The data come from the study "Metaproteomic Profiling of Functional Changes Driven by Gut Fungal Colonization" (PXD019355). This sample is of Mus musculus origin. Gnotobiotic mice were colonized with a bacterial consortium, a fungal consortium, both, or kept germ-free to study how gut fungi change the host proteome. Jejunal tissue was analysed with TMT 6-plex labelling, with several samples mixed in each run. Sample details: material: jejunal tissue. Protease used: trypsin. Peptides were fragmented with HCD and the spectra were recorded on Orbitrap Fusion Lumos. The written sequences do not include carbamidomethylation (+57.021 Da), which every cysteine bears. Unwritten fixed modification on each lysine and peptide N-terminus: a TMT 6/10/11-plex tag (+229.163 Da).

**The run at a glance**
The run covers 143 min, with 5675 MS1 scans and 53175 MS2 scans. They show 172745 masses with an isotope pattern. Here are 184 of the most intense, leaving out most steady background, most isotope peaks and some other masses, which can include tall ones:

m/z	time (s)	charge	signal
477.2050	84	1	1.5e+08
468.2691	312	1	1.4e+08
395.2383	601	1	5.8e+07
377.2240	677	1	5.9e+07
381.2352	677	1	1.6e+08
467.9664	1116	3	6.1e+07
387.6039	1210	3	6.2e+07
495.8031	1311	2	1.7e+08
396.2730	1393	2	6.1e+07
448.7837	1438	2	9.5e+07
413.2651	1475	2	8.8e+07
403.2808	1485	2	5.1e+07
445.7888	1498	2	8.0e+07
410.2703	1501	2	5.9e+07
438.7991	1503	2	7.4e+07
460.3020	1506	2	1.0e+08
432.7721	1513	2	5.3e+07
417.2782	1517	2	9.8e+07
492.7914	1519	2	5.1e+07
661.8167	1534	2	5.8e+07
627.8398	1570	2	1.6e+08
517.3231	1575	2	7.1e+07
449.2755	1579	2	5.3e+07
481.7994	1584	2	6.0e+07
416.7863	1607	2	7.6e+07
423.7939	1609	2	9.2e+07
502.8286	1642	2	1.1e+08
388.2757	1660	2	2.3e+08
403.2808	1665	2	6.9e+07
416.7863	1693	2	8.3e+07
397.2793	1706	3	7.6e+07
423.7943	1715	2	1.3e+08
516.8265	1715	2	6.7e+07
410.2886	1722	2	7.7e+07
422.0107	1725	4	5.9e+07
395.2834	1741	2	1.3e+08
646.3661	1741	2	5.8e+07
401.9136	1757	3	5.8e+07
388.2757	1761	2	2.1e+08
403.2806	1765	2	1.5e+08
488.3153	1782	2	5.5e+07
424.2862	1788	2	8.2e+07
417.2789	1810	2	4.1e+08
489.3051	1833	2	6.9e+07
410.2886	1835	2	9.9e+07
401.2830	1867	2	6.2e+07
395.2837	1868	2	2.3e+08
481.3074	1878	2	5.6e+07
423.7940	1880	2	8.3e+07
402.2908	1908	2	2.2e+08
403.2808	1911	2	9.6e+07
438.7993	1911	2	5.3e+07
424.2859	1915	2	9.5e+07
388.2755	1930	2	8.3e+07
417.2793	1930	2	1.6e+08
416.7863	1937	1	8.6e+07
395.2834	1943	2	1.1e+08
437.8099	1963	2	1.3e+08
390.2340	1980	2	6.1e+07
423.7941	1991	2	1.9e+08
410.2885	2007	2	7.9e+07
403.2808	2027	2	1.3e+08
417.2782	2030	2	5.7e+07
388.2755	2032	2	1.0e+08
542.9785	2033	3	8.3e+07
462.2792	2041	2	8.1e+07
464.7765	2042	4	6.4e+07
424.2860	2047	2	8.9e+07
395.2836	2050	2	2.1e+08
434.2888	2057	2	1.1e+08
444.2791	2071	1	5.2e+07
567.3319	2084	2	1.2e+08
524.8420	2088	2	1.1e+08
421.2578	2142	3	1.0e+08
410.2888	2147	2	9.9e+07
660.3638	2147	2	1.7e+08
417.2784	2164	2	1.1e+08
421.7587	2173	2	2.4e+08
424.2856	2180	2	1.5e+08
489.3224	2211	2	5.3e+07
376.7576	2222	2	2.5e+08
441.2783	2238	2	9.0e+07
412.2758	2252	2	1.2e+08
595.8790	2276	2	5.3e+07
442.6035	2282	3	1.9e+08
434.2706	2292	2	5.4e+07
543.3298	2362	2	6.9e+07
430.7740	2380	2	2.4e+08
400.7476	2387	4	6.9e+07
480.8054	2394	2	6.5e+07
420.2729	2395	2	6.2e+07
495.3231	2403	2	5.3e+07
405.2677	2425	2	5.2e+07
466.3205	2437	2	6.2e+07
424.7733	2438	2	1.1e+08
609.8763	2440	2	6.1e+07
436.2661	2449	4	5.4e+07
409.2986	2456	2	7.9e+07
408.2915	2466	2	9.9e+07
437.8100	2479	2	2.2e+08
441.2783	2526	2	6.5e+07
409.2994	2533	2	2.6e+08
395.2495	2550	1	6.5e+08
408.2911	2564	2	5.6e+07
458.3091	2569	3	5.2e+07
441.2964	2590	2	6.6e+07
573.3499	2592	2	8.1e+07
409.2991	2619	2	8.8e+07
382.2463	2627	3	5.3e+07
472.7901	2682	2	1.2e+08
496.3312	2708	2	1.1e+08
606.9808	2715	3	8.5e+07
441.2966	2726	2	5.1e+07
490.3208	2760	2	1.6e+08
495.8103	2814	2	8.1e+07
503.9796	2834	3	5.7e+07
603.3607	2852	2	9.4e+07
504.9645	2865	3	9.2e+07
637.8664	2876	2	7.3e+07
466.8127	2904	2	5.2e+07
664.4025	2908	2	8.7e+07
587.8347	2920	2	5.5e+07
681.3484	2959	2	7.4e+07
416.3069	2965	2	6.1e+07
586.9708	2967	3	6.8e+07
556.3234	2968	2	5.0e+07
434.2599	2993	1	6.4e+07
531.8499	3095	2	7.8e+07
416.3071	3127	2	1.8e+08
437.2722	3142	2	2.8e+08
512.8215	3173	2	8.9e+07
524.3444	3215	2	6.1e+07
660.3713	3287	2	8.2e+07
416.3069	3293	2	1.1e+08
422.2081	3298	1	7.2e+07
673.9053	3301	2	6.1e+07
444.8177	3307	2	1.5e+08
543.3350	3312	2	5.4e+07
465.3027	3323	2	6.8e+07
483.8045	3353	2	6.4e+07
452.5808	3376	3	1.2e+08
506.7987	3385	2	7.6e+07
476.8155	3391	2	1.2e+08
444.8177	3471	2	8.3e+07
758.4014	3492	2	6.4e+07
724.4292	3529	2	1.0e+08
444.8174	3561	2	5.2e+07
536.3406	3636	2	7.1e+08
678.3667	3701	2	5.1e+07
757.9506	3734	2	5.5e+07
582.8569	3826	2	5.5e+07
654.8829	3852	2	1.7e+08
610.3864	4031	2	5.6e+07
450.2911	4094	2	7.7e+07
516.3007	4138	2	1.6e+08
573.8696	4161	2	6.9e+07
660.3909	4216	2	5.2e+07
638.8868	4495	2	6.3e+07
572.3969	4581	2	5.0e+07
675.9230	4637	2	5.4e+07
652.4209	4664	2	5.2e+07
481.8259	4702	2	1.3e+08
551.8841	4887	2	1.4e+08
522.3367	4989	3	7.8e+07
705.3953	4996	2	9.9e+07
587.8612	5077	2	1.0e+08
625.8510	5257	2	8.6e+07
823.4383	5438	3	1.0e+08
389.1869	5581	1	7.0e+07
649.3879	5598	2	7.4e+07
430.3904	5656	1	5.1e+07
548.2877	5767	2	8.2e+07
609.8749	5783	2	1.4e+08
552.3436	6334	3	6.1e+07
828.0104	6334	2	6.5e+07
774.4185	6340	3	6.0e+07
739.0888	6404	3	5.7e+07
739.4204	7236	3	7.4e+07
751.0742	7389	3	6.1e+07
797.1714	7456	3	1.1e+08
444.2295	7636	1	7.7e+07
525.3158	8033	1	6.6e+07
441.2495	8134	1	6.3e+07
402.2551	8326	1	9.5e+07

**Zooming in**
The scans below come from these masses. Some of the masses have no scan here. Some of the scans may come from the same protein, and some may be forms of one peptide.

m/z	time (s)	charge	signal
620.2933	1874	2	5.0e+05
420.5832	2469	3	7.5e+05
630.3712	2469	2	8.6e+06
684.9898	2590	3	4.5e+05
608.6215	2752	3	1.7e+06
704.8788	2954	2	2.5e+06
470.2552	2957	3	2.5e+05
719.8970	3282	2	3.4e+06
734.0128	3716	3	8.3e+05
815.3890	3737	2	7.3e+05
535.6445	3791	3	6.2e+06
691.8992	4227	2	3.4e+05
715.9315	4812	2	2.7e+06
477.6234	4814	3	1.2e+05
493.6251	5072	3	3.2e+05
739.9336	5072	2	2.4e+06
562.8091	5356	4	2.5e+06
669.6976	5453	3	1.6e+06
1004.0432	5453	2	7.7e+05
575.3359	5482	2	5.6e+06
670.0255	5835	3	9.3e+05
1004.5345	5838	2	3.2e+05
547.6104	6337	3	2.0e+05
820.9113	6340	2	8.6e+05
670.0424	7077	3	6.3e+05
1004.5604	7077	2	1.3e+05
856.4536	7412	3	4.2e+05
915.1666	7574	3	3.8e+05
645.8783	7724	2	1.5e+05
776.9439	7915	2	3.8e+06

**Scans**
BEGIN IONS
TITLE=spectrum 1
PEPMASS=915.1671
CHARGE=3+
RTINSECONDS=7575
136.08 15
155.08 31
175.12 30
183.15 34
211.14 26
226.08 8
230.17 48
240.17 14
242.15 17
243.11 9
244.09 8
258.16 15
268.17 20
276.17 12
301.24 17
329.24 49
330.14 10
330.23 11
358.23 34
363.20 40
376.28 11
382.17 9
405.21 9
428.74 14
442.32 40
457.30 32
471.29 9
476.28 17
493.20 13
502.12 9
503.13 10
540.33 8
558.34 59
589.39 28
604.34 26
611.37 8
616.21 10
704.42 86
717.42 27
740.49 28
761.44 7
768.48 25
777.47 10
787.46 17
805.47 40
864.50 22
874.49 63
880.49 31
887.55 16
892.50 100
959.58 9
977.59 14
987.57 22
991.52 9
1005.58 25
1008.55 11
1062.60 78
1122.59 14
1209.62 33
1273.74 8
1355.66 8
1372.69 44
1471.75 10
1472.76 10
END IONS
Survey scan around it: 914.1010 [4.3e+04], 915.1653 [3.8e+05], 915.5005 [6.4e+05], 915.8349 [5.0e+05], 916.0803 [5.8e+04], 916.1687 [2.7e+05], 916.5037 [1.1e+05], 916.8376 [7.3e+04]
Potential peptides:
* VLFDTSIGPLVYSNQYLQISTR | firm
Marked peaks: 136.08 is Y immonium; 155.08 is int. GP; 175.12 is y(1); 183.15 is int. PL-CO; 211.14 is int. PL; 230.17 is tag ion; 242.15 is int. LQ; 243.11 is int. NQ; 258.16 is y(2)-H2O; 268.17 is int. IGP; 276.17 is y(2); 301.24 is a(1); 329.24 is b(1); 330.14 is int. SNQ; 363.20 is y(3); 405.21 is int. QYL; 442.32 is b(2); 476.28 is y(4); 493.20 is int. YSNQ; 589.39 is b(3); 604.34 is y(5); 704.42 is b(4); 717.42 is y(6); 777.47 is a(5); 787.46 is b(5)-H2O; 805.47 is b(5); 864.50 is a(6); 874.49 is b(6)-H2O; 880.49 is y(7); 892.50 is b(6); 977.59 is a(7); 987.57 is b(7)-H2O; 991.52 is y(8)-NH3; 1005.58 is b(7); 1008.55 is y(8); 1062.60 is b(8); 1122.59 is y(9); 1209.62 is y(10); 1355.66 is y(11)-NH3; 1372.69 is y(11); 1471.75 is y(12); 1472.76 is y(12) iso1

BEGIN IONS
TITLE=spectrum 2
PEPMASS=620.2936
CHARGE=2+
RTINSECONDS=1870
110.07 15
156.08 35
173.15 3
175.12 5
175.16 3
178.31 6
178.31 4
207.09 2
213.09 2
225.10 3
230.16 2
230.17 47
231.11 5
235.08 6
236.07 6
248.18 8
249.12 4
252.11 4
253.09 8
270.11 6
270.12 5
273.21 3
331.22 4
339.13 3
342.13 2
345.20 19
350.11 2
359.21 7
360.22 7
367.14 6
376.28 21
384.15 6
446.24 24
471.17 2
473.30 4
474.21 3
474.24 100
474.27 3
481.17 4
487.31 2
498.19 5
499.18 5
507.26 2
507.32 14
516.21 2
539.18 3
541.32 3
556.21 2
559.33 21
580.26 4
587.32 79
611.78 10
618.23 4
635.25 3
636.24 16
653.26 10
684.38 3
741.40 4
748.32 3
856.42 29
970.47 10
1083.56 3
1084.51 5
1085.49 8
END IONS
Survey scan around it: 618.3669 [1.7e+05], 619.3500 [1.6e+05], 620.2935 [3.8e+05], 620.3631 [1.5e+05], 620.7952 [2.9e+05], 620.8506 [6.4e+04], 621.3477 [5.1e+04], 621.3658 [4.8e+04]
Potential peptides:
* DEIPGDNNH | firm
Marked peaks: 110.07 is H immonium; 156.08 is y(1); 230.17 is tag ion; 252.11 is y(2)-H2O; 253.09 is y(2)-NH3; 270.11 is int. PGD; 270.12 is y(2); 345.20 is b(1); 367.14 is y(3)-NH3; 384.15 is int. PGDN; 446.24 is a(2); 474.24 is b(2); 498.19 is int. PGDNN; 539.18 is y(5)-NH3; 556.21 is y(5); 559.33 is a(3); 587.32 is b(3); 611.78 is precursor-NH3 2+; 635.25 is y(6)-H2O; 636.24 is y(6)-NH3; 653.26 is y(6); 684.38 is b(4); 741.40 is b(5); 856.42 is b(6); 970.47 is b(7); 1084.51 is b(8)

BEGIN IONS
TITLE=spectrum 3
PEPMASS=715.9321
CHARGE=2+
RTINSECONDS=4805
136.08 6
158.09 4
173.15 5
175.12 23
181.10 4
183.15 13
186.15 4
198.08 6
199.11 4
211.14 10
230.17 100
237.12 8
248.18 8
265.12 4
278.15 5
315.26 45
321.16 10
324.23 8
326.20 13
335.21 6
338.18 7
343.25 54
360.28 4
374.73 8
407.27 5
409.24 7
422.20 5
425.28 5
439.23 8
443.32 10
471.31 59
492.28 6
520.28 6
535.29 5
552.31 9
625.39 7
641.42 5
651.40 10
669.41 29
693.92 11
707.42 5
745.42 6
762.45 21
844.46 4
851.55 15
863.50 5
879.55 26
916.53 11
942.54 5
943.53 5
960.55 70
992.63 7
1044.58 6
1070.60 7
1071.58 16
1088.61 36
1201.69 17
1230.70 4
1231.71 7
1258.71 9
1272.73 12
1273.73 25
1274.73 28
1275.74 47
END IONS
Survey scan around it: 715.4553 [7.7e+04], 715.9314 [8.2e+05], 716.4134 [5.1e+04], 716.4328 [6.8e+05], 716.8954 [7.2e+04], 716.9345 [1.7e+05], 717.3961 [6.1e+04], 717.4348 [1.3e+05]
Potential peptides:
* IQPTPIITYR | firm
Marked peaks: 136.08 is Y immonium; 158.09 is y(1)-NH3; 175.12 is y(1); 181.10 is int. PT-H2O; 183.15 is int. PI-CO; 199.11 is int. PT; 211.14 is int. PI; 230.17 is tag ion; 237.12 is int. TY-CO; 265.12 is int. TY; 315.26 is a(1); 321.16 is y(2)-NH3; 324.23 is int. PII; 338.18 is y(2); 343.25 is b(1); 409.24 is int. PTPI; 422.20 is y(3)-NH3; 425.28 is int. TPII; 439.23 is y(3); 443.32 is a(2); 471.31 is b(2); 535.29 is y(4)-NH3; 552.31 is y(4); 641.42 is a(4); 651.40 is b(4)-H2O; 669.41 is b(4); 707.42 is precursor-NH3 2+; 745.42 is y(6)-NH3; 762.45 is y(6); 851.55 is a(6); 863.50 is y(7); 879.55 is b(6); 942.54 is y(8)-H2O; 943.53 is y(8)-NH3; 960.55 is y(8); 992.63 is b(7); 1070.60 is y(9)-H2O; 1071.58 is y(9)-NH3; 1088.61 is y(9)

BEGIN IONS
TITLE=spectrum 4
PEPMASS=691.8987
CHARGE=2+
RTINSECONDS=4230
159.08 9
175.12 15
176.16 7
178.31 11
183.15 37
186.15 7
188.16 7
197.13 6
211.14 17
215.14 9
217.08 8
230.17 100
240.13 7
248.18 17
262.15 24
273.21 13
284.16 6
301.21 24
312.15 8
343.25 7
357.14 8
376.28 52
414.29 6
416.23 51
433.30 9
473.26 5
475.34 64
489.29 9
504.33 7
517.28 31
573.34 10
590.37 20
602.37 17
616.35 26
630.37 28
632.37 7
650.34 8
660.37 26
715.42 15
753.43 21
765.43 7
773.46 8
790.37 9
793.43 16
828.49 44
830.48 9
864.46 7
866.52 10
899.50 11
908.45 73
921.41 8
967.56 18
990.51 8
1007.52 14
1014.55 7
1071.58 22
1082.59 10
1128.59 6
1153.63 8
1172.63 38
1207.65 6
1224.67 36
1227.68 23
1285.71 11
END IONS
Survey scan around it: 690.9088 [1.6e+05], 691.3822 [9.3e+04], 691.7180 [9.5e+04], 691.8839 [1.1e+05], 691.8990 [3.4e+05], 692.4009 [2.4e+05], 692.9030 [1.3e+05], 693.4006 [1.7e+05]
Potential peptides:
* ADTLYDVK | firm
Marked peaks: 230.17 is tag ion; 273.21 is a(1); 301.21 is b(1); 376.28 is y(1); 416.23 is b(2); 475.34 is y(2); 489.29 is a(3); 517.28 is b(3); 573.34 is y(3)-NH3; 590.37 is y(3); 602.37 is a(4); 630.37 is b(4); 753.43 is y(4); 765.43 is a(5); 793.43 is b(5); 866.52 is y(5); 908.45 is b(6); 967.56 is y(6); 1007.52 is b(7); 1082.59 is y(7)

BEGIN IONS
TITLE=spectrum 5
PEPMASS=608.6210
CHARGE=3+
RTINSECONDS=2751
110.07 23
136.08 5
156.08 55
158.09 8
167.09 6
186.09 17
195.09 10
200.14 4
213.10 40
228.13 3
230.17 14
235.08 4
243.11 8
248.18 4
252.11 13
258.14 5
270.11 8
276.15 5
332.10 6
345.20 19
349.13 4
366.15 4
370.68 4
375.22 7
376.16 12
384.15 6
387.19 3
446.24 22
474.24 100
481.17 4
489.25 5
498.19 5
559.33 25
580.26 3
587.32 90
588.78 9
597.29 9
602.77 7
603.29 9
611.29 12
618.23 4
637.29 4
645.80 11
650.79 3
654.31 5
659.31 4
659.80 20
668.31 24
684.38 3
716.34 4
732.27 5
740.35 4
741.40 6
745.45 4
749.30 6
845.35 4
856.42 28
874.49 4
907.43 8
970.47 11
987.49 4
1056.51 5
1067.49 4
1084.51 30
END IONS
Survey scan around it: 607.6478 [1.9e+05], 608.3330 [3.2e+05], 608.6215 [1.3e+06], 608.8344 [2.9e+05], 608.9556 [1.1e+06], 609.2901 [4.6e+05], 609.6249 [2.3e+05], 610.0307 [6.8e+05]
Relative to scan 2, this peptide measures about 584.27 Da heavier. Recurring here: scan 2's b(2), b(3), b(4), b(5), b(6), b(7), b(8) and y(1).
Potential peptides:
* DEIPGDNNHNLYGH | firm
Marked peaks: 110.07 is H immonium; 136.08 is Y immonium; 156.08 is y(1); 195.09 is y(2)-H2O; 200.14 is int. NL-CO; 213.10 is y(2); 228.13 is int. NL; 230.17 is tag ion; 252.11 is int. NH; 270.11 is int. PGD; 345.20 is b(1); 366.15 is int. NNH; 370.68 is y(6) 2+; 376.16 is y(3); 384.15 is int. PGDN; 446.24 is a(2); 474.24 is b(2); 489.25 is y(4); 498.19 is int. PGDNN; 559.33 is a(3); 587.32 is b(3); 602.77 is b(9)-NH3 2+; 603.29 is y(5); 611.29 is b(9) 2+; 659.31 is b(10)-H2O 2+; 659.80 is b(10)-NH3 2+; 668.31 is b(10) 2+; 684.38 is b(4); 716.34 is b(11)-NH3 2+; 740.35 is y(6); 741.40 is b(5); 856.42 is b(6); 970.47 is b(7); 1056.51 is a(8); 1067.49 is b(8)-NH3; 1084.51 is b(8)

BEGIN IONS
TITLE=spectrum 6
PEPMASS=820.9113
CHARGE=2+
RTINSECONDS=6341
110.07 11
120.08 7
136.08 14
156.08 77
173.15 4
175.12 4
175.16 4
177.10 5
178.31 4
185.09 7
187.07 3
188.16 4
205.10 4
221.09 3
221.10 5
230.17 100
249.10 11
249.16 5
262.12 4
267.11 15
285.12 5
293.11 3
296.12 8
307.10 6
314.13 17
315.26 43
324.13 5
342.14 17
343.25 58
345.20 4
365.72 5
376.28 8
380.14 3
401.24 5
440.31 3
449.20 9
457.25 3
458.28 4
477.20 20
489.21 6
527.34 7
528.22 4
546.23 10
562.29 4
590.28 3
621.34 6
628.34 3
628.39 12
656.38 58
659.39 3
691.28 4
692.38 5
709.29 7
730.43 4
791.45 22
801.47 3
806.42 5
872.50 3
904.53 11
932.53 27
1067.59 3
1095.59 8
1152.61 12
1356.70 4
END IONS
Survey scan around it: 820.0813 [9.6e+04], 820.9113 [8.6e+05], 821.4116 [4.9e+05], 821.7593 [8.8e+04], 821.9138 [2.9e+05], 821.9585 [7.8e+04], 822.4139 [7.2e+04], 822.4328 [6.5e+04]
Potential peptides:
* LPSEYIYGFGEH | firm
Marked peaks: 110.07 is H immonium; 120.08 is F immonium; 136.08 is Y immonium; 156.08 is y(1); 177.10 is int. GF-CO; 185.09 is int. PS; 187.07 is int. GE; 205.10 is int. GF; 221.09 is int. YG; 230.17 is tag ion; 262.12 is int. GFG; 267.11 is y(2)-H2O; 285.12 is y(2); 293.11 is int. EY; 296.12 is int. PSE-H2O; 314.13 is int. PSE; 315.26 is a(1); 324.13 is y(3)-H2O; 342.14 is y(3); 343.25 is b(1); 380.14 is int. SEY; 440.31 is b(2); 477.20 is int. PSEY; 489.21 is y(4); 527.34 is b(3); 528.22 is y(5)-H2O; 546.23 is y(5); 590.28 is int. PSEYI; 628.39 is a(4); 656.38 is b(4); 691.28 is y(6)-H2O; 709.29 is y(6); 904.53 is a(6); 932.53 is b(6); 1067.59 is a(7); 1095.59 is b(7); 1152.61 is b(8); 1356.70 is b(10)

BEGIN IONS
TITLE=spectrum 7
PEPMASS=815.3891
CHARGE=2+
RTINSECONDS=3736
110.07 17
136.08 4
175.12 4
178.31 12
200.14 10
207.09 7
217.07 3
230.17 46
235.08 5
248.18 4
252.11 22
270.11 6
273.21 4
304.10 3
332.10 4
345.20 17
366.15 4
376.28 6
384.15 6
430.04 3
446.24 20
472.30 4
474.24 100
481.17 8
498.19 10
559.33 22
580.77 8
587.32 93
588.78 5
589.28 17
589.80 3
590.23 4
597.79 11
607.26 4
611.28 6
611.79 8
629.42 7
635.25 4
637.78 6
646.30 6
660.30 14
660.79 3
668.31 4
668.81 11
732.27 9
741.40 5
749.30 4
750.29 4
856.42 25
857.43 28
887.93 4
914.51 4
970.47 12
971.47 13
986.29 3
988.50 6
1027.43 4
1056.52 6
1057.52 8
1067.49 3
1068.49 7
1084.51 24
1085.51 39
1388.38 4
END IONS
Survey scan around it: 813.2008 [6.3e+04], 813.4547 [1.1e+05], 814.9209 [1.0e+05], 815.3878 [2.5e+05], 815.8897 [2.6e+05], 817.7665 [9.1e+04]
Relative to scan 5, this peptide measures about 194.08 Da lighter. Recurring here: that scan's b(2), b(3), b(5), b(6), b(7), b(8), b(9) 2+ and b(10) 2+.
Potential peptides:
* DEIPGDNNHNLY | firm
Marked peaks: 110.07 is H immonium; 136.08 is Y immonium; 230.17 is tag ion; 252.11 is int. NH; 270.11 is int. PGD; 345.20 is b(1); 366.15 is int. NNH; 384.15 is int. PGDN; 446.24 is a(2); 474.24 is b(2); 498.19 is int. PGDNN; 559.33 is a(3); 587.32 is b(3); 611.28 is b(9) 2+; 611.79 is b(9) 2+ iso1; 635.25 is int. PGDNNH; 668.31 is b(10) 2+; 741.40 is b(5); 856.42 is b(6); 970.47 is b(7); 971.47 is b(7) iso1; 1056.52 is a(8); 1057.52 is a(8) iso1; 1067.49 is b(8)-NH3; 1084.51 is b(8)

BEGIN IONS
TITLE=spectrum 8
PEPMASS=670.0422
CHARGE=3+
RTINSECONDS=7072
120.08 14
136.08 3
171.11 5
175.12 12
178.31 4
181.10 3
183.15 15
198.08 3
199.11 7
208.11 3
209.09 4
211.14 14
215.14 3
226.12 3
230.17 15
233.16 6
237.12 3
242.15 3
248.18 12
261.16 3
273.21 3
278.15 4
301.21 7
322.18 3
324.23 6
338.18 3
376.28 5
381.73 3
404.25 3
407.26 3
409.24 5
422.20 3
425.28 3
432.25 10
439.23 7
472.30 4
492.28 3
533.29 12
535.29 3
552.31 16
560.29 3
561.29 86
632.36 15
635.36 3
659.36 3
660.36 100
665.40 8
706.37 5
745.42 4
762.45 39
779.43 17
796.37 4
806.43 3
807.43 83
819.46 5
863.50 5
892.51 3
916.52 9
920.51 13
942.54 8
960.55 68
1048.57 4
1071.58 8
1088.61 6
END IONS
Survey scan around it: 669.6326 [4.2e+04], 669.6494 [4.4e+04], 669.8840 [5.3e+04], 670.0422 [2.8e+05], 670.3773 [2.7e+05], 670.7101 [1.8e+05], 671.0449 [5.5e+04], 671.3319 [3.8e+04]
Compared with scan 3, this peptide measures about 577.26 Da heavier. Shared peaks include that scan's y(1), y(2), y(3), y(4), y(6), y(7), y(8) and y(9). Shifted by that mass: scan 3's b(1) to 920.51 (b(6) here), b(2) to 1048.57 (b(7) here).
Potential peptides:
* AMEVFIQPTPIITYR | firm
Marked peaks: 120.08 is F immonium; 136.08 is Y immonium; 171.11 is int. PT-CO; 175.12 is y(1); 181.10 is int. PT-H2O; 183.15 is int. PI-CO; 199.11 is int. PT; 211.14 is int. PI; 215.14 is int. IT; 226.12 is int. QP; 230.17 is tag ion; 233.16 is int. FI-CO; 242.15 is int. IQ; 261.16 is int. FI; 273.21 is a(1); 301.21 is b(1); 324.23 is int. PII; 338.18 is y(2); 381.73 is y(6) 2+; 404.25 is a(2); 409.24 is int. PTPI; 422.20 is y(3)-NH3; 425.28 is int. TPII; 432.25 is b(2); 439.23 is y(3); 533.29 is a(3); 535.29 is y(4)-NH3; 552.31 is y(4); 561.29 is b(3); 632.36 is a(4); 660.36 is b(4); 665.40 is y(5); 745.42 is y(6)-NH3; 762.45 is y(6); 779.43 is a(5); 807.43 is b(5); 863.50 is y(7); 892.51 is a(6); 920.51 is b(6); 942.54 is y(8)-H2O; 960.55 is y(8); 1048.57 is b(7); 1071.58 is y(9)-NH3; 1088.61 is y(9)

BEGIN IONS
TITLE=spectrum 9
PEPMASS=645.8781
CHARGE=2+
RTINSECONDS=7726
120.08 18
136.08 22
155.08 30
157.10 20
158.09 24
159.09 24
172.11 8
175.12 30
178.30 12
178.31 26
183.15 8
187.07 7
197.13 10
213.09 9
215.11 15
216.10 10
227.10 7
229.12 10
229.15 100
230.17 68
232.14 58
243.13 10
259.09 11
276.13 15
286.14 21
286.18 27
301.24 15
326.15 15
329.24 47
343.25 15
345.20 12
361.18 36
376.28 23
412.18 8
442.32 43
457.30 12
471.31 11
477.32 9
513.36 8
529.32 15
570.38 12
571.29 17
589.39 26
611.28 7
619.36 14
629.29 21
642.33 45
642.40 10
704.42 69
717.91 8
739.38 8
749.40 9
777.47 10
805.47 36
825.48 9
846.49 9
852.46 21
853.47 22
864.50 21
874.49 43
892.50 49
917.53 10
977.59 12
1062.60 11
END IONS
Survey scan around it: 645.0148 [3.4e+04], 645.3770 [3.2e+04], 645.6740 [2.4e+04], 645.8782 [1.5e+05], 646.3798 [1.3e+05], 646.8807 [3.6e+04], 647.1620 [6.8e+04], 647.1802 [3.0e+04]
Against scan 1, the neutral mass is about 1452.74 Da lighter. Shared peaks include scan 1's b(1), b(2), b(3), b(4), b(5), b(6) and b(8).
Potential peptides:
* VLFDTSIGPL | firm
Marked peaks: 120.08 is F immonium; 229.15 is y(2); 230.17 is tag ion; 286.18 is y(3); 301.24 is a(1); 329.24 is b(1); 442.32 is b(2); 589.39 is b(3); 704.42 is b(4); 777.47 is a(5); 805.47 is b(5); 864.50 is a(6); 874.49 is b(6)-H2O; 892.50 is b(6); 1062.60 is b(8)

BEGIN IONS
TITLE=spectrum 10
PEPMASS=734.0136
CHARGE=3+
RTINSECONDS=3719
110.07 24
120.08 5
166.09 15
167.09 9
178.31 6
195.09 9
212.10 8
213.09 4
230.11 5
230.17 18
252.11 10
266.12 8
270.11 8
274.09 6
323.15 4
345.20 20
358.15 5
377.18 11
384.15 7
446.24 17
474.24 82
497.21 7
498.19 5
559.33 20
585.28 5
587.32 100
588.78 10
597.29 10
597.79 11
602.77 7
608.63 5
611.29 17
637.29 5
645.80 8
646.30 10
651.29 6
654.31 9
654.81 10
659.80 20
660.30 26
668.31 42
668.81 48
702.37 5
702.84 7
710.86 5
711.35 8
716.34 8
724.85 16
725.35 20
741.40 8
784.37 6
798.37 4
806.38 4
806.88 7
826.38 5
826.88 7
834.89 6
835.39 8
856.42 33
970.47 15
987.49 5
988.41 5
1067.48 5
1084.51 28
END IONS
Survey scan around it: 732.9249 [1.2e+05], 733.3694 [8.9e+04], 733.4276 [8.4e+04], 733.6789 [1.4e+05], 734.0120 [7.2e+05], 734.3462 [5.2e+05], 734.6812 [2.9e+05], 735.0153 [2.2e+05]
Relative to scan 5, this peptide measures about 376.18 Da heavier. Shared peaks include scan 5's b(2), b(3), b(5), b(6), b(7), b(8), b(9) 2+ and b(10) 2+.
Potential peptides:
* DEIPGDNNHNLYGHQTF | firm
Marked peaks: 110.07 is H immonium; 120.08 is F immonium; 166.09 is y(1); 167.09 is int. GH-CO; 195.09 is int. GH; 212.10 is int. QT-H2O; 230.11 is int. QT; 230.17 is tag ion; 252.11 is int. NH; 266.12 is int. HQ; 270.11 is int. PGD; 323.15 is int. GHQ; 345.20 is b(1); 358.15 is int. YGH; 377.18 is y(3)-H2O; 384.15 is int. PGDN; 446.24 is a(2); 474.24 is b(2); 498.19 is int. PGDNN; 559.33 is a(3); 587.32 is b(3); 602.77 is b(9)-NH3 2+; 611.29 is b(9) 2+; 659.80 is b(10)-NH3 2+; 660.30 is b(10)-NH3 2+ iso1; 668.31 is b(10) 2+; 668.81 is b(10) 2+ iso1; 716.34 is b(11)-NH3 2+; 724.85 is b(11) 2+; 725.35 is b(11) 2+ iso1; 741.40 is b(5); 806.38 is b(12) 2+; 806.88 is b(12) 2+ iso1; 826.38 is b(13)-NH3 2+; 826.88 is b(13)-NH3 2+ iso1; 834.89 is b(13) 2+; 835.39 is b(13) 2+ iso1; 856.42 is b(6); 970.47 is b(7); 1067.48 is b(8)-NH3; 1084.51 is b(8)

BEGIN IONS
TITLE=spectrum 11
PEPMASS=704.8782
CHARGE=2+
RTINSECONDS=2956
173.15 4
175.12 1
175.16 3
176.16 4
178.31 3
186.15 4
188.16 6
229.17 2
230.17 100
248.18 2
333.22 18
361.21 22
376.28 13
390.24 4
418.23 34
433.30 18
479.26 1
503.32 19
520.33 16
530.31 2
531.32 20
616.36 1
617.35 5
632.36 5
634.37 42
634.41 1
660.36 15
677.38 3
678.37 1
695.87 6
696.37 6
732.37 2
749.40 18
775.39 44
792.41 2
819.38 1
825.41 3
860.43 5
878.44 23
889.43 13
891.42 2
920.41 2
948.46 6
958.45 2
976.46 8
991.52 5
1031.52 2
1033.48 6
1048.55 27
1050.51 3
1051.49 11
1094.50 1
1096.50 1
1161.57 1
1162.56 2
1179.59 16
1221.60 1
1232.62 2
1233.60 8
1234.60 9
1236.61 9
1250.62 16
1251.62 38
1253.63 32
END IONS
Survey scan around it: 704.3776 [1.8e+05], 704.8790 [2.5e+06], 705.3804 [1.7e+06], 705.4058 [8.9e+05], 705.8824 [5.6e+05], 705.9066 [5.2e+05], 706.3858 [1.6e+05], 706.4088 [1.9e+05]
Potential peptides:
* MGIEDNSGK | firm
Marked peaks: 230.17 is tag ion; 333.22 is a(1); 361.21 is b(1); 376.28 is y(1); 390.24 is a(2); 418.23 is b(2); 433.30 is y(2); 503.32 is a(3); 520.33 is y(3); 531.32 is b(3); 616.36 is y(4)-H2O; 617.35 is y(4)-NH3; 632.36 is a(4); 634.37 is y(4); 660.36 is b(4); 695.87 is precursor-H2O 2+; 696.37 is precursor-NH3 2+; 732.37 is y(5)-NH3; 749.40 is y(5); 775.39 is b(5); 860.43 is y(6)-H2O; 878.44 is y(6); 889.43 is b(6); 948.46 is a(7); 958.45 is b(7)-H2O; 976.46 is b(7); 991.52 is y(7); 1031.52 is y(8)-NH3; 1033.48 is b(8); 1048.55 is y(8)

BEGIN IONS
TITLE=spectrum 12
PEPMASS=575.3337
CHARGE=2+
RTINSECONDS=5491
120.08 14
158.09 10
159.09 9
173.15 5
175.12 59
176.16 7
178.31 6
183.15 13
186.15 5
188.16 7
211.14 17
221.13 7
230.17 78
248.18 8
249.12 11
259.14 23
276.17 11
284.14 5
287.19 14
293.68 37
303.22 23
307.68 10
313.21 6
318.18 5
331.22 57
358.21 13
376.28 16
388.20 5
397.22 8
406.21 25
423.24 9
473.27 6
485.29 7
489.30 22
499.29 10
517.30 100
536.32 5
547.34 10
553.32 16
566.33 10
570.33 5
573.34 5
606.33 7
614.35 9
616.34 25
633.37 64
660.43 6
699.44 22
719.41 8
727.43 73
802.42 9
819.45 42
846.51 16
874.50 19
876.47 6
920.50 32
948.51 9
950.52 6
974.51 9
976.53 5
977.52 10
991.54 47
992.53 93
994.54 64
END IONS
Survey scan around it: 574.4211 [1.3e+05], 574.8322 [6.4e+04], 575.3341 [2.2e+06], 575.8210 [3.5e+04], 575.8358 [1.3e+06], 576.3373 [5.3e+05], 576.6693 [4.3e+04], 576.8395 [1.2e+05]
Potential peptides:
* TWPIFTR | firm
Marked peaks: 120.08 is F immonium; 158.09 is y(1)-NH3; 159.09 is W immonium; 175.12 is y(1); 183.15 is int. PI-CO; 211.14 is int. PI; 221.13 is int. FT-CO; 230.17 is tag ion; 249.12 is int. FT; 259.14 is y(2)-NH3; 276.17 is y(2); 284.14 is int. WP; 303.22 is a(1); 331.22 is b(1); 358.21 is int. PIF; 397.22 is int. WPI; 406.21 is y(3)-NH3; 423.24 is y(3); 489.30 is a(2); 499.29 is b(2)-H2O; 517.30 is b(2); 536.32 is y(4); 566.33 is precursor-H2O 2+; 614.35 is b(3); 616.34 is y(5)-NH3; 633.37 is y(5); 699.44 is a(4); 727.43 is b(4); 802.42 is y(6)-NH3; 819.45 is y(6); 846.51 is a(5); 874.50 is b(5)

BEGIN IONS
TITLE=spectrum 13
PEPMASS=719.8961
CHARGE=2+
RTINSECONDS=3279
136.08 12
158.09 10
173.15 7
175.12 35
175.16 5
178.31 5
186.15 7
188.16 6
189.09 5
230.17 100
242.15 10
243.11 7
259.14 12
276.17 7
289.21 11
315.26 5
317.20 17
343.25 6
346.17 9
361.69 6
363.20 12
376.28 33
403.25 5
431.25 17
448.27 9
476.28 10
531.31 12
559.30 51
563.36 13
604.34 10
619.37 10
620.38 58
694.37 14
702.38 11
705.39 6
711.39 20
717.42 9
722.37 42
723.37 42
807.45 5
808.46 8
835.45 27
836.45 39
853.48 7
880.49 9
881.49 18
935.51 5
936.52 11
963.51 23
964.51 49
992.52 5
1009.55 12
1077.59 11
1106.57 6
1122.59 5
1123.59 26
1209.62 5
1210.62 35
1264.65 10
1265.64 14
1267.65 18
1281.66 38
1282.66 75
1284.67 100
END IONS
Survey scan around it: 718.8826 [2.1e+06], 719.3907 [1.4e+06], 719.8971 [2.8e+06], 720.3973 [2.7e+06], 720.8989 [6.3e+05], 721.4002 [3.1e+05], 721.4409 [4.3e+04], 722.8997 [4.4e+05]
Against scan 1, the neutral mass is about 1304.70 Da lighter. Shared peaks include scan 1's y(1), y(2), y(3), y(4), y(5), y(6), y(7) and y(9).
Potential peptides:
* SNQYLQISTR | firm
Marked peaks: 136.08 is Y immonium; 158.09 is y(1)-NH3; 175.12 is y(1); 230.17 is tag ion; 259.14 is y(2)-NH3; 276.17 is y(2); 289.21 is a(1); 317.20 is b(1); 346.17 is y(3)-NH3; 363.20 is y(3); 403.25 is a(2); 431.25 is b(2); 476.28 is y(4); 531.31 is a(3); 559.30 is b(3); 604.34 is y(5); 694.37 is a(4); 717.42 is y(6); 722.37 is b(4); 807.45 is a(5); 835.45 is b(5); 880.49 is y(7); 935.51 is a(6); 963.51 is b(6); 1122.59 is y(9)

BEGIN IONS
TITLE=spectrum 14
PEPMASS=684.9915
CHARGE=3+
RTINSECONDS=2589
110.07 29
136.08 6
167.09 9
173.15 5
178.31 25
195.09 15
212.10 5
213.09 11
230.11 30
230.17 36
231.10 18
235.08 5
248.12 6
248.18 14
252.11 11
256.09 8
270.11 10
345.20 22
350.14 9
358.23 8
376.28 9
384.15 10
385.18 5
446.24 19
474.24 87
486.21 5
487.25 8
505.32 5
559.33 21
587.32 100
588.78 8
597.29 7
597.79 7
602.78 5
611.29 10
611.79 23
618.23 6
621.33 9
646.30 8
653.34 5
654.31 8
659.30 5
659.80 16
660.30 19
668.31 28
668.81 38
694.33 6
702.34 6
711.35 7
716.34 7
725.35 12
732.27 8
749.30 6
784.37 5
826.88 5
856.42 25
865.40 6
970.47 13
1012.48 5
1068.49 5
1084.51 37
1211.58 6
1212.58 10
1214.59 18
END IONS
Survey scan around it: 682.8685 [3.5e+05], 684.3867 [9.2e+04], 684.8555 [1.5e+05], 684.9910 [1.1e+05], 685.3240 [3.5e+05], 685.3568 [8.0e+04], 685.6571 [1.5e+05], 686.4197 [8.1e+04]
Compared with scan 10, this peptide measures about 147.07 Da lighter. Shared peaks include that scan's b(1), b(2), b(3), b(6), b(7), b(8), b(9) 2+ and b(10) 2+.
Potential peptides:
* DEIPGDNNHNLYGHQT | firm
Marked peaks: 110.07 is H immonium; 136.08 is Y immonium; 167.09 is int. GH-CO; 195.09 is int. GH; 230.11 is y(2)-H2O; 230.17 is tag ion; 231.10 is y(2)-NH3; 248.12 is y(2); 252.11 is int. NH; 270.11 is int. PGD; 345.20 is b(1); 384.15 is int. PGDN; 385.18 is y(3); 446.24 is a(2); 474.24 is b(2); 486.21 is int. YGHQ; 559.33 is a(3); 587.32 is b(3); 602.78 is b(9)-NH3 2+; 611.29 is b(9) 2+; 659.30 is b(10)-H2O 2+; 659.80 is b(10)-NH3 2+; 660.30 is b(10)-NH3 2+ iso1; 668.31 is b(10) 2+; 668.81 is b(10) 2+ iso1; 716.34 is b(11)-NH3 2+; 856.42 is b(6); 970.47 is b(7); 1084.51 is b(8)

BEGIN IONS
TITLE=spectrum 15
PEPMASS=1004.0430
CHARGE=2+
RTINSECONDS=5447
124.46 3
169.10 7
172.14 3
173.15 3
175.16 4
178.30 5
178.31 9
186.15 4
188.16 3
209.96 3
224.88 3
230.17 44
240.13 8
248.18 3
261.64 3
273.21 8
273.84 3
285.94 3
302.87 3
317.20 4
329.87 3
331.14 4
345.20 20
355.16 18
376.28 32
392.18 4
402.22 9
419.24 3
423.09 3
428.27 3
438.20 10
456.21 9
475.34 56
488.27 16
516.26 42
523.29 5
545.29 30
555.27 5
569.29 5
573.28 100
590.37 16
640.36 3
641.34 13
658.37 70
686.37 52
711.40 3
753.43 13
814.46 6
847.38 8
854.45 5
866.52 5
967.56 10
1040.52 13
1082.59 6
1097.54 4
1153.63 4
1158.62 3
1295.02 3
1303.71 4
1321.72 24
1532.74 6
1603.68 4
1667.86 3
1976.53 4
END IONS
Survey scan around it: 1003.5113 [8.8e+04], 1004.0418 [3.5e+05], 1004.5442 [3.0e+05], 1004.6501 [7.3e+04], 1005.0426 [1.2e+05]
Against scan 4, this peptide measures about 624.29 Da heavier. Recurring here: that scan's y(1), y(2), y(3), y(4), y(5), y(6) and y(7). Moved by the same mass: that scan's b(2) to 1040.52 (b(9) here), b(6) to 1532.74 (b(13) here).
Potential peptides:
* DGNGIPAADTLYDVK | firm
Marked peaks: 169.10 is int. PA; 230.17 is tag ion; 240.13 is int. PAA; 317.20 is a(1); 345.20 is b(1); 355.16 is int. PAAD; 376.28 is y(1); 392.18 is int. LYD; 402.22 is b(2); 456.21 is int. PAADT; 475.34 is y(2); 488.27 is a(3); 516.26 is b(3); 545.29 is a(4); 555.27 is b(4)-H2O; 569.29 is int. PAADTL; 573.28 is b(4); 590.37 is y(3); 658.37 is a(5); 686.37 is b(5); 753.43 is y(4); 854.45 is b(7); 866.52 is y(5); 967.56 is y(6); 1040.52 is b(9); 1082.59 is y(7); 1153.63 is y(8); 1303.71 is y(10)-H2O; 1321.72 is y(10); 1532.74 is b(13)

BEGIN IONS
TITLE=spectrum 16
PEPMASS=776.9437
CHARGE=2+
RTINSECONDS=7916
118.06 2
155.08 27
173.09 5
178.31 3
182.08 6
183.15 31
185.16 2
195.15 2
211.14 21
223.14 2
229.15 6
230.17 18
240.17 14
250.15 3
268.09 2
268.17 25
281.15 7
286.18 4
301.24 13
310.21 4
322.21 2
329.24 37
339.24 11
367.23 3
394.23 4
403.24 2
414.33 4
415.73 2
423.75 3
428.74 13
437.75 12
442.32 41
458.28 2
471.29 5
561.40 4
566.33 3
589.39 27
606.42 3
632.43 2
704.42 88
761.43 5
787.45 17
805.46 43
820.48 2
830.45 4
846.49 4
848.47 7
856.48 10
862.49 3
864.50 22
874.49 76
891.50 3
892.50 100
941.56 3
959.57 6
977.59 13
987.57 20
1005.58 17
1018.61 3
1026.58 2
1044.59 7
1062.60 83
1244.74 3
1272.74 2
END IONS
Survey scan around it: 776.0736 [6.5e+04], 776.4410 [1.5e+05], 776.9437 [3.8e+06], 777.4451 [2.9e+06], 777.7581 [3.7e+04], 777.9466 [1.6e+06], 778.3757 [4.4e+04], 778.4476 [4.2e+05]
Relative to scan 9, the neutral mass is about 262.13 Da heavier. Recurring here: that scan's b(1), b(2), b(3), b(4), b(5), b(6) and b(8).
Potential peptides:
* VLFDTSIGPLVY | firm
Marked peaks: 155.08 is int. GP; 182.08 is y(1); 183.15 is int. PL-CO; 211.14 is int. PL; 230.17 is tag ion; 268.17 is int. IGP; 281.15 is y(2); 301.24 is a(1); 310.21 is int. PLV; 329.24 is b(1); 367.23 is int. GPLV; 394.23 is y(3); 414.33 is a(2); 442.32 is b(2); 561.40 is a(3); 589.39 is b(3); 704.42 is b(4); 787.45 is b(5)-H2O; 805.46 is b(5); 864.50 is a(6); 874.49 is b(6)-H2O; 892.50 is b(6); 977.59 is a(7); 987.57 is b(7)-H2O; 1005.58 is b(7); 1044.59 is b(8)-H2O; 1062.60 is b(8); 1244.74 is a(10); 1272.74 is b(10)

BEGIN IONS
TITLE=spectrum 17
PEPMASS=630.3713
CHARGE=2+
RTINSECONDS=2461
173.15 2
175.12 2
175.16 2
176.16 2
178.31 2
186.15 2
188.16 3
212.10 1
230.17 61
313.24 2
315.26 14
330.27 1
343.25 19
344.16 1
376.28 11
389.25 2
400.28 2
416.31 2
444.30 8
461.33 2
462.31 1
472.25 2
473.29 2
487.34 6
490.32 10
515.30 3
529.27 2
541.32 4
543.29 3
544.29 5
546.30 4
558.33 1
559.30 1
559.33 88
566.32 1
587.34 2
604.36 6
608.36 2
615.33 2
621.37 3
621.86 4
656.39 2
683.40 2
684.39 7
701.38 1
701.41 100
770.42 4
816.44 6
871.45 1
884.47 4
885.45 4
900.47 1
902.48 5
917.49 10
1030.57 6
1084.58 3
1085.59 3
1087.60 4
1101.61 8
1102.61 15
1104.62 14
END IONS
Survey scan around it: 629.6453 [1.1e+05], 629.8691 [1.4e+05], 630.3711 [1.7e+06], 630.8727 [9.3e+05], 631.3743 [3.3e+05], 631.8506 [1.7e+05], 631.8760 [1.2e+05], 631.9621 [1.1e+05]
Potential peptides:
* LTDPNNK | firm
Marked peaks: 212.10 is int. PN; 230.17 is tag ion; 315.26 is a(1); 343.25 is b(1); 376.28 is y(1); 416.31 is a(2); 444.30 is b(2); 473.29 is y(2)-NH3; 490.32 is y(2); 541.32 is b(3)-H2O; 559.33 is b(3); 587.34 is y(3)-NH3; 604.36 is y(3); 621.37 is precursor-H2O 2+; 621.86 is precursor-NH3 2+; 683.40 is y(4)-H2O; 684.39 is y(4)-NH3; 701.41 is y(4); 770.42 is b(5); 816.44 is y(5); 884.47 is b(6); 900.47 is y(6)-NH3; 917.49 is y(6)

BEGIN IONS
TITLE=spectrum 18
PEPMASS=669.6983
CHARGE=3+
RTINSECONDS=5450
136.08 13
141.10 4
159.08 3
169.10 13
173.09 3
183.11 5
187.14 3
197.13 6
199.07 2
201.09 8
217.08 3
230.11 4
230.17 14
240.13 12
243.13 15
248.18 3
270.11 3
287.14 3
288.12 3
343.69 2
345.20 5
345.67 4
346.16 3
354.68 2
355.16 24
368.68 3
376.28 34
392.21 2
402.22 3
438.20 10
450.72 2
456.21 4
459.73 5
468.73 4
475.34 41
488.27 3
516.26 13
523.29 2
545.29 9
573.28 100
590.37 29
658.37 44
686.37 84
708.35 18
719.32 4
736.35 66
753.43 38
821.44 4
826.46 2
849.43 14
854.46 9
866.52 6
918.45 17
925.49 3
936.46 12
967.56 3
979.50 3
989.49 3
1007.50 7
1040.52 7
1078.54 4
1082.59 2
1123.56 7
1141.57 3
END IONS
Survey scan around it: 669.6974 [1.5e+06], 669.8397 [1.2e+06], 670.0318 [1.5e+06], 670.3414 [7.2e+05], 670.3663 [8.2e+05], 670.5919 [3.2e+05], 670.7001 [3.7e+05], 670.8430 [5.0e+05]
Same neutral mass as scan 15, at another charge and at about the same time. The peaks in common include that scan's b(9), y(1), y(2), y(3), y(4), y(5), y(6) and y(7).
Potential peptides:
* DGNGIPAADTLYDVK | firm
Marked peaks: 136.08 is Y immonium; 141.10 is int. PA-CO; 169.10 is int. PA; 199.07 is int. DT-H2O; 217.08 is int. DT; 230.17 is tag ion; 240.13 is int. PAA; 270.11 is int. ADT-H2O; 288.12 is int. ADT; 345.20 is b(1); 355.16 is int. PAAD; 376.28 is y(1); 402.22 is b(2); 456.21 is int. PAADT; 475.34 is y(2); 488.27 is a(3); 516.26 is b(3); 545.29 is a(4); 573.28 is b(4); 590.37 is y(3); 658.37 is a(5); 686.37 is b(5); 753.43 is y(4); 826.46 is a(7); 854.46 is b(7); 866.52 is y(5); 925.49 is b(8); 967.56 is y(6); 1040.52 is b(9); 1082.59 is y(7); 1123.56 is b(10)-H2O; 1141.57 is b(10)

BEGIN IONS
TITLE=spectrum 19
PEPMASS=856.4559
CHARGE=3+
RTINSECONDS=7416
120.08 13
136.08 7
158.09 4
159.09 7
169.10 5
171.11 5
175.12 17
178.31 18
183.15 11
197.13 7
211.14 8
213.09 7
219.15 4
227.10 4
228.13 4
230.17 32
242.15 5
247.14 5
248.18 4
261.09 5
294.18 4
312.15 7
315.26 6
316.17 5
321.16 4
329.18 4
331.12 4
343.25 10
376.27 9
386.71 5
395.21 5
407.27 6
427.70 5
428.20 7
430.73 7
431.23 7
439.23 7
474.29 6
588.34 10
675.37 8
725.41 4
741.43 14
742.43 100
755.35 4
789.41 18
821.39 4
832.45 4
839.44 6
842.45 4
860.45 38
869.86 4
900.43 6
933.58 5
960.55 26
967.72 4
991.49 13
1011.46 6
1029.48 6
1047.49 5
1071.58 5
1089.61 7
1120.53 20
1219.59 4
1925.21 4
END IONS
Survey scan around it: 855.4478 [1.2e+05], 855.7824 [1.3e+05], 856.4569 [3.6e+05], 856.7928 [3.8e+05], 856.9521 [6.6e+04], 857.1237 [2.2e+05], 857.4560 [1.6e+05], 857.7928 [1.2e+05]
Against scan 8, the neutral mass is about 559.24 Da heavier. Recurring here: that scan's y(1), y(3) and y(8). Moved by the same mass: scan 8's b(1) to 860.45 (b(6) here), b(2) to 991.49 (b(7) here), b(3) to 1120.53 (b(8) here), b(4) to 1219.59 (b(9) here).
Potential peptides:
* LMNSNAMEVFIQPTPIITYR | firm
Marked peaks: 120.08 is F immonium; 136.08 is Y immonium; 158.09 is y(1)-NH3; 175.12 is y(1); 230.17 is tag ion; 315.26 is a(1); 321.16 is y(2)-NH3; 343.25 is b(1); 439.23 is y(3); 474.29 is b(2); 588.34 is b(3); 675.37 is b(4); 789.41 is b(5); 832.45 is a(6); 860.45 is b(6); 960.55 is y(8); 991.49 is b(7); 1071.58 is y(9)-NH3; 1120.53 is b(8); 1219.59 is b(9)

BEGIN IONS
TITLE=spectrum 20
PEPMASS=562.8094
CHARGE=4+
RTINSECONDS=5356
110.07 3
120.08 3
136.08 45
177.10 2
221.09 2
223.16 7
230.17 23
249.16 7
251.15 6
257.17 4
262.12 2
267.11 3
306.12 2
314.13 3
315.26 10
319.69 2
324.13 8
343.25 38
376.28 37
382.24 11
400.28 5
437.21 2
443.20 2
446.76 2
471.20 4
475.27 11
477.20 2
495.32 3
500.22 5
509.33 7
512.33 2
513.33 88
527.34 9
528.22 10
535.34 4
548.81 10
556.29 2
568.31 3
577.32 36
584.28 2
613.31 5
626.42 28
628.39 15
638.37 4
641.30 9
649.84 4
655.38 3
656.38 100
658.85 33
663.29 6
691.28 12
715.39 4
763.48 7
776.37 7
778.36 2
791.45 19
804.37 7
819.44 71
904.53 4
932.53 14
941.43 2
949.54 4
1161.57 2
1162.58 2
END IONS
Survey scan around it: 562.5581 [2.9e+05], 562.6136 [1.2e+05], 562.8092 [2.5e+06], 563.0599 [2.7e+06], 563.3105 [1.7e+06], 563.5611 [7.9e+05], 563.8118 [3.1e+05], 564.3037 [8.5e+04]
Compared with scan 6, the neutral mass is about 607.40 Da heavier. Recurring here: scan 6's b(1), b(3), b(4) and b(6). Shifted by that mass: that scan's y(1) to 763.48 (y(4) here), y(3) to 949.54 (y(6) here).
Potential peptides:
* LPSEYIYGFGEHIHK | firm
Marked peaks: 110.07 is H immonium; 120.08 is F immonium; 136.08 is Y immonium; 221.09 is int. YG; 223.16 is int. HI-CO; 230.17 is tag ion; 251.15 is int. HI; 257.17 is y(2) 2+; 262.12 is int. GFG; 267.11 is int. EH; 306.12 is int. GEH-H2O; 314.13 is int. PSE; 315.26 is a(1); 324.13 is int. GEH; 343.25 is b(1); 376.28 is y(1); 382.24 is y(4) 2+; 437.21 is int. GEHI; 446.76 is y(5) 2+; 471.20 is int. FGEH; 475.27 is y(6) 2+; 477.20 is int. PSEY; 495.32 is y(2)-H2O; 509.33 is b(3)-H2O; 513.33 is y(2); 527.34 is b(3); 548.81 is y(7) 2+; 568.31 is y(8)-H2O 2+; 577.32 is y(8) 2+; 626.42 is y(3); 628.39 is a(4); 638.37 is b(4)-H2O; 649.84 is y(9)-H2O 2+; 656.38 is b(4); 658.85 is y(9) 2+; 715.39 is y(10) 2+; 763.48 is y(4); 791.45 is a(5); 819.44 is b(5); 904.53 is a(6); 932.53 is b(6); 949.54 is y(6)

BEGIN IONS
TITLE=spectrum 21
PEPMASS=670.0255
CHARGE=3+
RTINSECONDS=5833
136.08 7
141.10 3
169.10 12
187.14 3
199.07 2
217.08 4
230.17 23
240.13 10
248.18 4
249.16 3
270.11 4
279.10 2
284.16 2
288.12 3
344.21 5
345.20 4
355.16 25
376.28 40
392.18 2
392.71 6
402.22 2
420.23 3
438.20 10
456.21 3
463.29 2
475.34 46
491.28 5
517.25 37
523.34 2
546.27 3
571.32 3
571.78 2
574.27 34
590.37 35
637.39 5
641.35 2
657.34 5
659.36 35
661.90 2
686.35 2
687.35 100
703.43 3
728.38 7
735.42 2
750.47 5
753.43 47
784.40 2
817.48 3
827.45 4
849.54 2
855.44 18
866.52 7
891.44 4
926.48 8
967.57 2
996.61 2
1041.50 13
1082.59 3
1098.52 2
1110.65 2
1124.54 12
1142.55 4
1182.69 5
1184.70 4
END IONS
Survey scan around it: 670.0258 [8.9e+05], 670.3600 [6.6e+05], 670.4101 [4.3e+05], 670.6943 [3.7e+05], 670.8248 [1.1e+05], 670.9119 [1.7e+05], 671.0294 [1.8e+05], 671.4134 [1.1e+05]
Relative to scan 18, the neutral mass is about 0.98 Da heavier. The peaks in common include scan 18's b(2), y(1), y(2), y(3), y(4), y(5), y(6) and y(7). Moved by the same mass: that scan's b(3) to 517.25, b(4) to 574.27, b(5) to 687.35, b(7) to 855.44, b(8) to 926.48.
Potential peptides:
* DGN(+0.98)GIPAADTLYDVK | firm
Marked peaks: 136.08 is Y immonium; 141.10 is int. PA-CO; 169.10 is int. PA; 199.07 is int. DT-H2O; 217.08 is int. DT; 230.17 is tag ion; 240.13 is int. PAA; 270.11 is int. ADT-H2O; 279.10 is int. YD; 288.12 is int. ADT; 345.20 is b(1); 355.16 is int. PAAD; 376.28 is y(1); 392.18 is int. LYD; 402.22 is b(2); 456.21 is int. PAADT; 475.34 is y(2); 517.25 is b(3); 546.27 is a(4); 574.27 is b(4); 590.37 is y(3); 659.36 is a(5); 687.35 is b(5); 735.42 is y(4)-H2O; 753.43 is y(4); 784.40 is b(6); 827.45 is a(7); 855.44 is b(7); 866.52 is y(5); 926.48 is b(8); 967.57 is y(6); 1041.50 is b(9); 1082.59 is y(7); 1124.54 is b(10)-H2O; 1142.55 is b(10)

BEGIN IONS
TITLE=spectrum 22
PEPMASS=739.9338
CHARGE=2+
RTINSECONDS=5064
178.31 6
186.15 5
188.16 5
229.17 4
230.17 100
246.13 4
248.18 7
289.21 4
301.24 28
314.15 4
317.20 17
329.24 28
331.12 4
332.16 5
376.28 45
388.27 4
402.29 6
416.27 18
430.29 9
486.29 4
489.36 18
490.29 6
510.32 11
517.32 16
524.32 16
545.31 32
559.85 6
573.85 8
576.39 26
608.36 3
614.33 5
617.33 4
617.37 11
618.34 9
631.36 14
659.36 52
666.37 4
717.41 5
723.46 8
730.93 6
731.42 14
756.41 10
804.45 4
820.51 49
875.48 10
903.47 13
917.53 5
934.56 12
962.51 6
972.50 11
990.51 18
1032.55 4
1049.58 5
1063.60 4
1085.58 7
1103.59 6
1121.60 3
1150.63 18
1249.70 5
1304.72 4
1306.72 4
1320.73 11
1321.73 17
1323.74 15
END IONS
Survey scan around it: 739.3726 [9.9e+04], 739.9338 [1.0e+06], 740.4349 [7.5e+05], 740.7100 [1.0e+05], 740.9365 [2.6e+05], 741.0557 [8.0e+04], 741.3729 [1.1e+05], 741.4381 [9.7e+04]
Potential peptides:
* VSENPFSIK | firm
Marked peaks: 230.17 is tag ion; 301.24 is a(1); 314.15 is int. PFS-H2O; 329.24 is b(1); 331.12 is int. SEN; 332.16 is int. PFS; 376.28 is y(1); 388.27 is a(2); 416.27 is b(2); 489.36 is y(2); 517.32 is a(3); 545.31 is b(3); 576.39 is y(3); 631.36 is a(4); 659.36 is b(4); 723.46 is y(4); 730.93 is precursor-H2O 2+; 731.42 is precursor-NH3 2+; 756.41 is b(5); 820.51 is y(5); 875.48 is a(6); 903.47 is b(6); 917.53 is y(6)-NH3; 934.56 is y(6); 962.51 is a(7); 972.50 is b(7)-H2O; 990.51 is b(7); 1063.60 is y(7); 1085.58 is b(8)-H2O; 1103.59 is b(8); 1150.63 is y(8)

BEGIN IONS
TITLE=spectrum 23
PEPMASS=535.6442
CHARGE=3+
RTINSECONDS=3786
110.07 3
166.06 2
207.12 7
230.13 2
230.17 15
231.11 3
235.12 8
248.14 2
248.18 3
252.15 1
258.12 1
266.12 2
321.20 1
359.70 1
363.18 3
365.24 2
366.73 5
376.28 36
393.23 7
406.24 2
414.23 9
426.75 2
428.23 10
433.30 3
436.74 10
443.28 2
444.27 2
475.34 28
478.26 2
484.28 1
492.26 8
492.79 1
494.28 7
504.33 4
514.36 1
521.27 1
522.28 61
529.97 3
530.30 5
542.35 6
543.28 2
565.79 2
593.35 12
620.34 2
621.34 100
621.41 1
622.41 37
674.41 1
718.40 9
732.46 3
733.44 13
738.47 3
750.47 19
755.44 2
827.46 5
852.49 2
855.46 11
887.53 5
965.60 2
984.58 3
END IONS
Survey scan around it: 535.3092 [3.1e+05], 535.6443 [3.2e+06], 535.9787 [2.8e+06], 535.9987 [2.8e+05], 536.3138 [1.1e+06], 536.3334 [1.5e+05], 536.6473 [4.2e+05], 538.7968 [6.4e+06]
Potential peptides:
* YEVPHQFVK | firm
Marked peaks: 110.07 is H immonium; 207.12 is int. PH-CO; 230.17 is tag ion; 235.12 is int. PH; 266.12 is int. HQ; 363.18 is int. PHQ; 365.24 is a(1); 376.28 is y(1); 393.23 is b(1); 428.23 is b(5) 2+; 444.27 is y(5) 2+; 475.34 is y(2); 484.28 is y(6)-NH3 2+; 492.26 is b(6) 2+; 492.79 is y(6) 2+; 494.28 is a(2); 522.28 is b(2); 529.97 is precursor-NH3 3+; 530.30 is precursor-NH3 3+ iso1; 565.79 is b(7) 2+; 593.35 is a(3); 621.34 is b(3); 622.41 is y(3); 718.40 is b(4); 732.46 is y(4)-H2O; 733.44 is y(4)-NH3; 750.47 is y(4); 827.46 is a(5); 855.46 is b(5); 887.53 is y(5); 984.58 is y(6)
Another precursor seems to contribute: VNVPVIGGHAGK/3 at m/z 536.00, with 433.30 is y(2); 443.28 is b(2); 504.33 is y(3); 542.35 is b(3); 738.47 is b(5); 755.44 is y(6); 965.60 is b(8)

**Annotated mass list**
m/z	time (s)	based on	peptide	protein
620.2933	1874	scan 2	DEIPGDNNH	Sis
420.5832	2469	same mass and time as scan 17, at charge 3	LTDPNNK	Sis
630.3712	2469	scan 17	LTDPNNK	Sis
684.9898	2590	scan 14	DEIPGDNNHNLYGHQT	Sis
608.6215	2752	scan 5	DEIPGDNNHNLYGH	Sis
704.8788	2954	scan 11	MGIEDNSGK	Sis
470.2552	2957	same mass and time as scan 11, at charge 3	MGIEDNSGK	Sis
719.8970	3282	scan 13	SNQYLQISTR	Sis
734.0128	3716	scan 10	DEIPGDNNHNLYGHQTF	Sis
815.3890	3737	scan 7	DEIPGDNNHNLY	Sis
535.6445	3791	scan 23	YEVPHQFVK	Sis
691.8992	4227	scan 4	ADTLYDVK	Sis
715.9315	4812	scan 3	IQPTPIITYR	Sis
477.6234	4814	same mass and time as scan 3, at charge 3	IQPTPIITYR	Sis
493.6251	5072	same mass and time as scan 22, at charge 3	VSENPFSIK	Sis
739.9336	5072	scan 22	VSENPFSIK	Sis
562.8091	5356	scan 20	LPSEYIYGFGEHIHK	Sis
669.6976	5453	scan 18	DGNGIPAADTLYDVK	Sis
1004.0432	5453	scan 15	DGNGIPAADTLYDVK	Sis
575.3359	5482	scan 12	TWPIFTR	Sis
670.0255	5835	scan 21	DGN(+0.98)GIPAADTLYDVK	Sis
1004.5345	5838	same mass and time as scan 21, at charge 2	DGN(+0.98)GIPAADTLYDVK	Sis
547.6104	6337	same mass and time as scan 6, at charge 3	LPSEYIYGFGEH	Sis
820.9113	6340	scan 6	LPSEYIYGFGEH	Sis
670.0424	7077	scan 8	AMEVFIQPTPIITYR	Sis
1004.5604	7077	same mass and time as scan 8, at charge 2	AMEVFIQPTPIITYR	Sis
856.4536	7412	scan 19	LMNSNAMEVFIQPTPIITYR	Sis
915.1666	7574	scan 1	VLFDTSIGPLVYSNQYLQISTR	Sis
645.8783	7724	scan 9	VLFDTSIGPL	Sis
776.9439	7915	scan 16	VLFDTSIGPLVY	Sis

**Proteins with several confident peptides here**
- Scans 1, 2, 3, 4, 5, 6, 7, 8, 9, 10, 11, 12, 13, 14, 15, 16, 17, 18, 19, 20, 21, 22 and 23: 21 peptides of Sucrase-isomaltase, intestinal (Sis, F8VQM5). These scans cover residues 152-158, 160-192, 201-237, 247-270, 272-280 and 286-305 of its 1818 residues.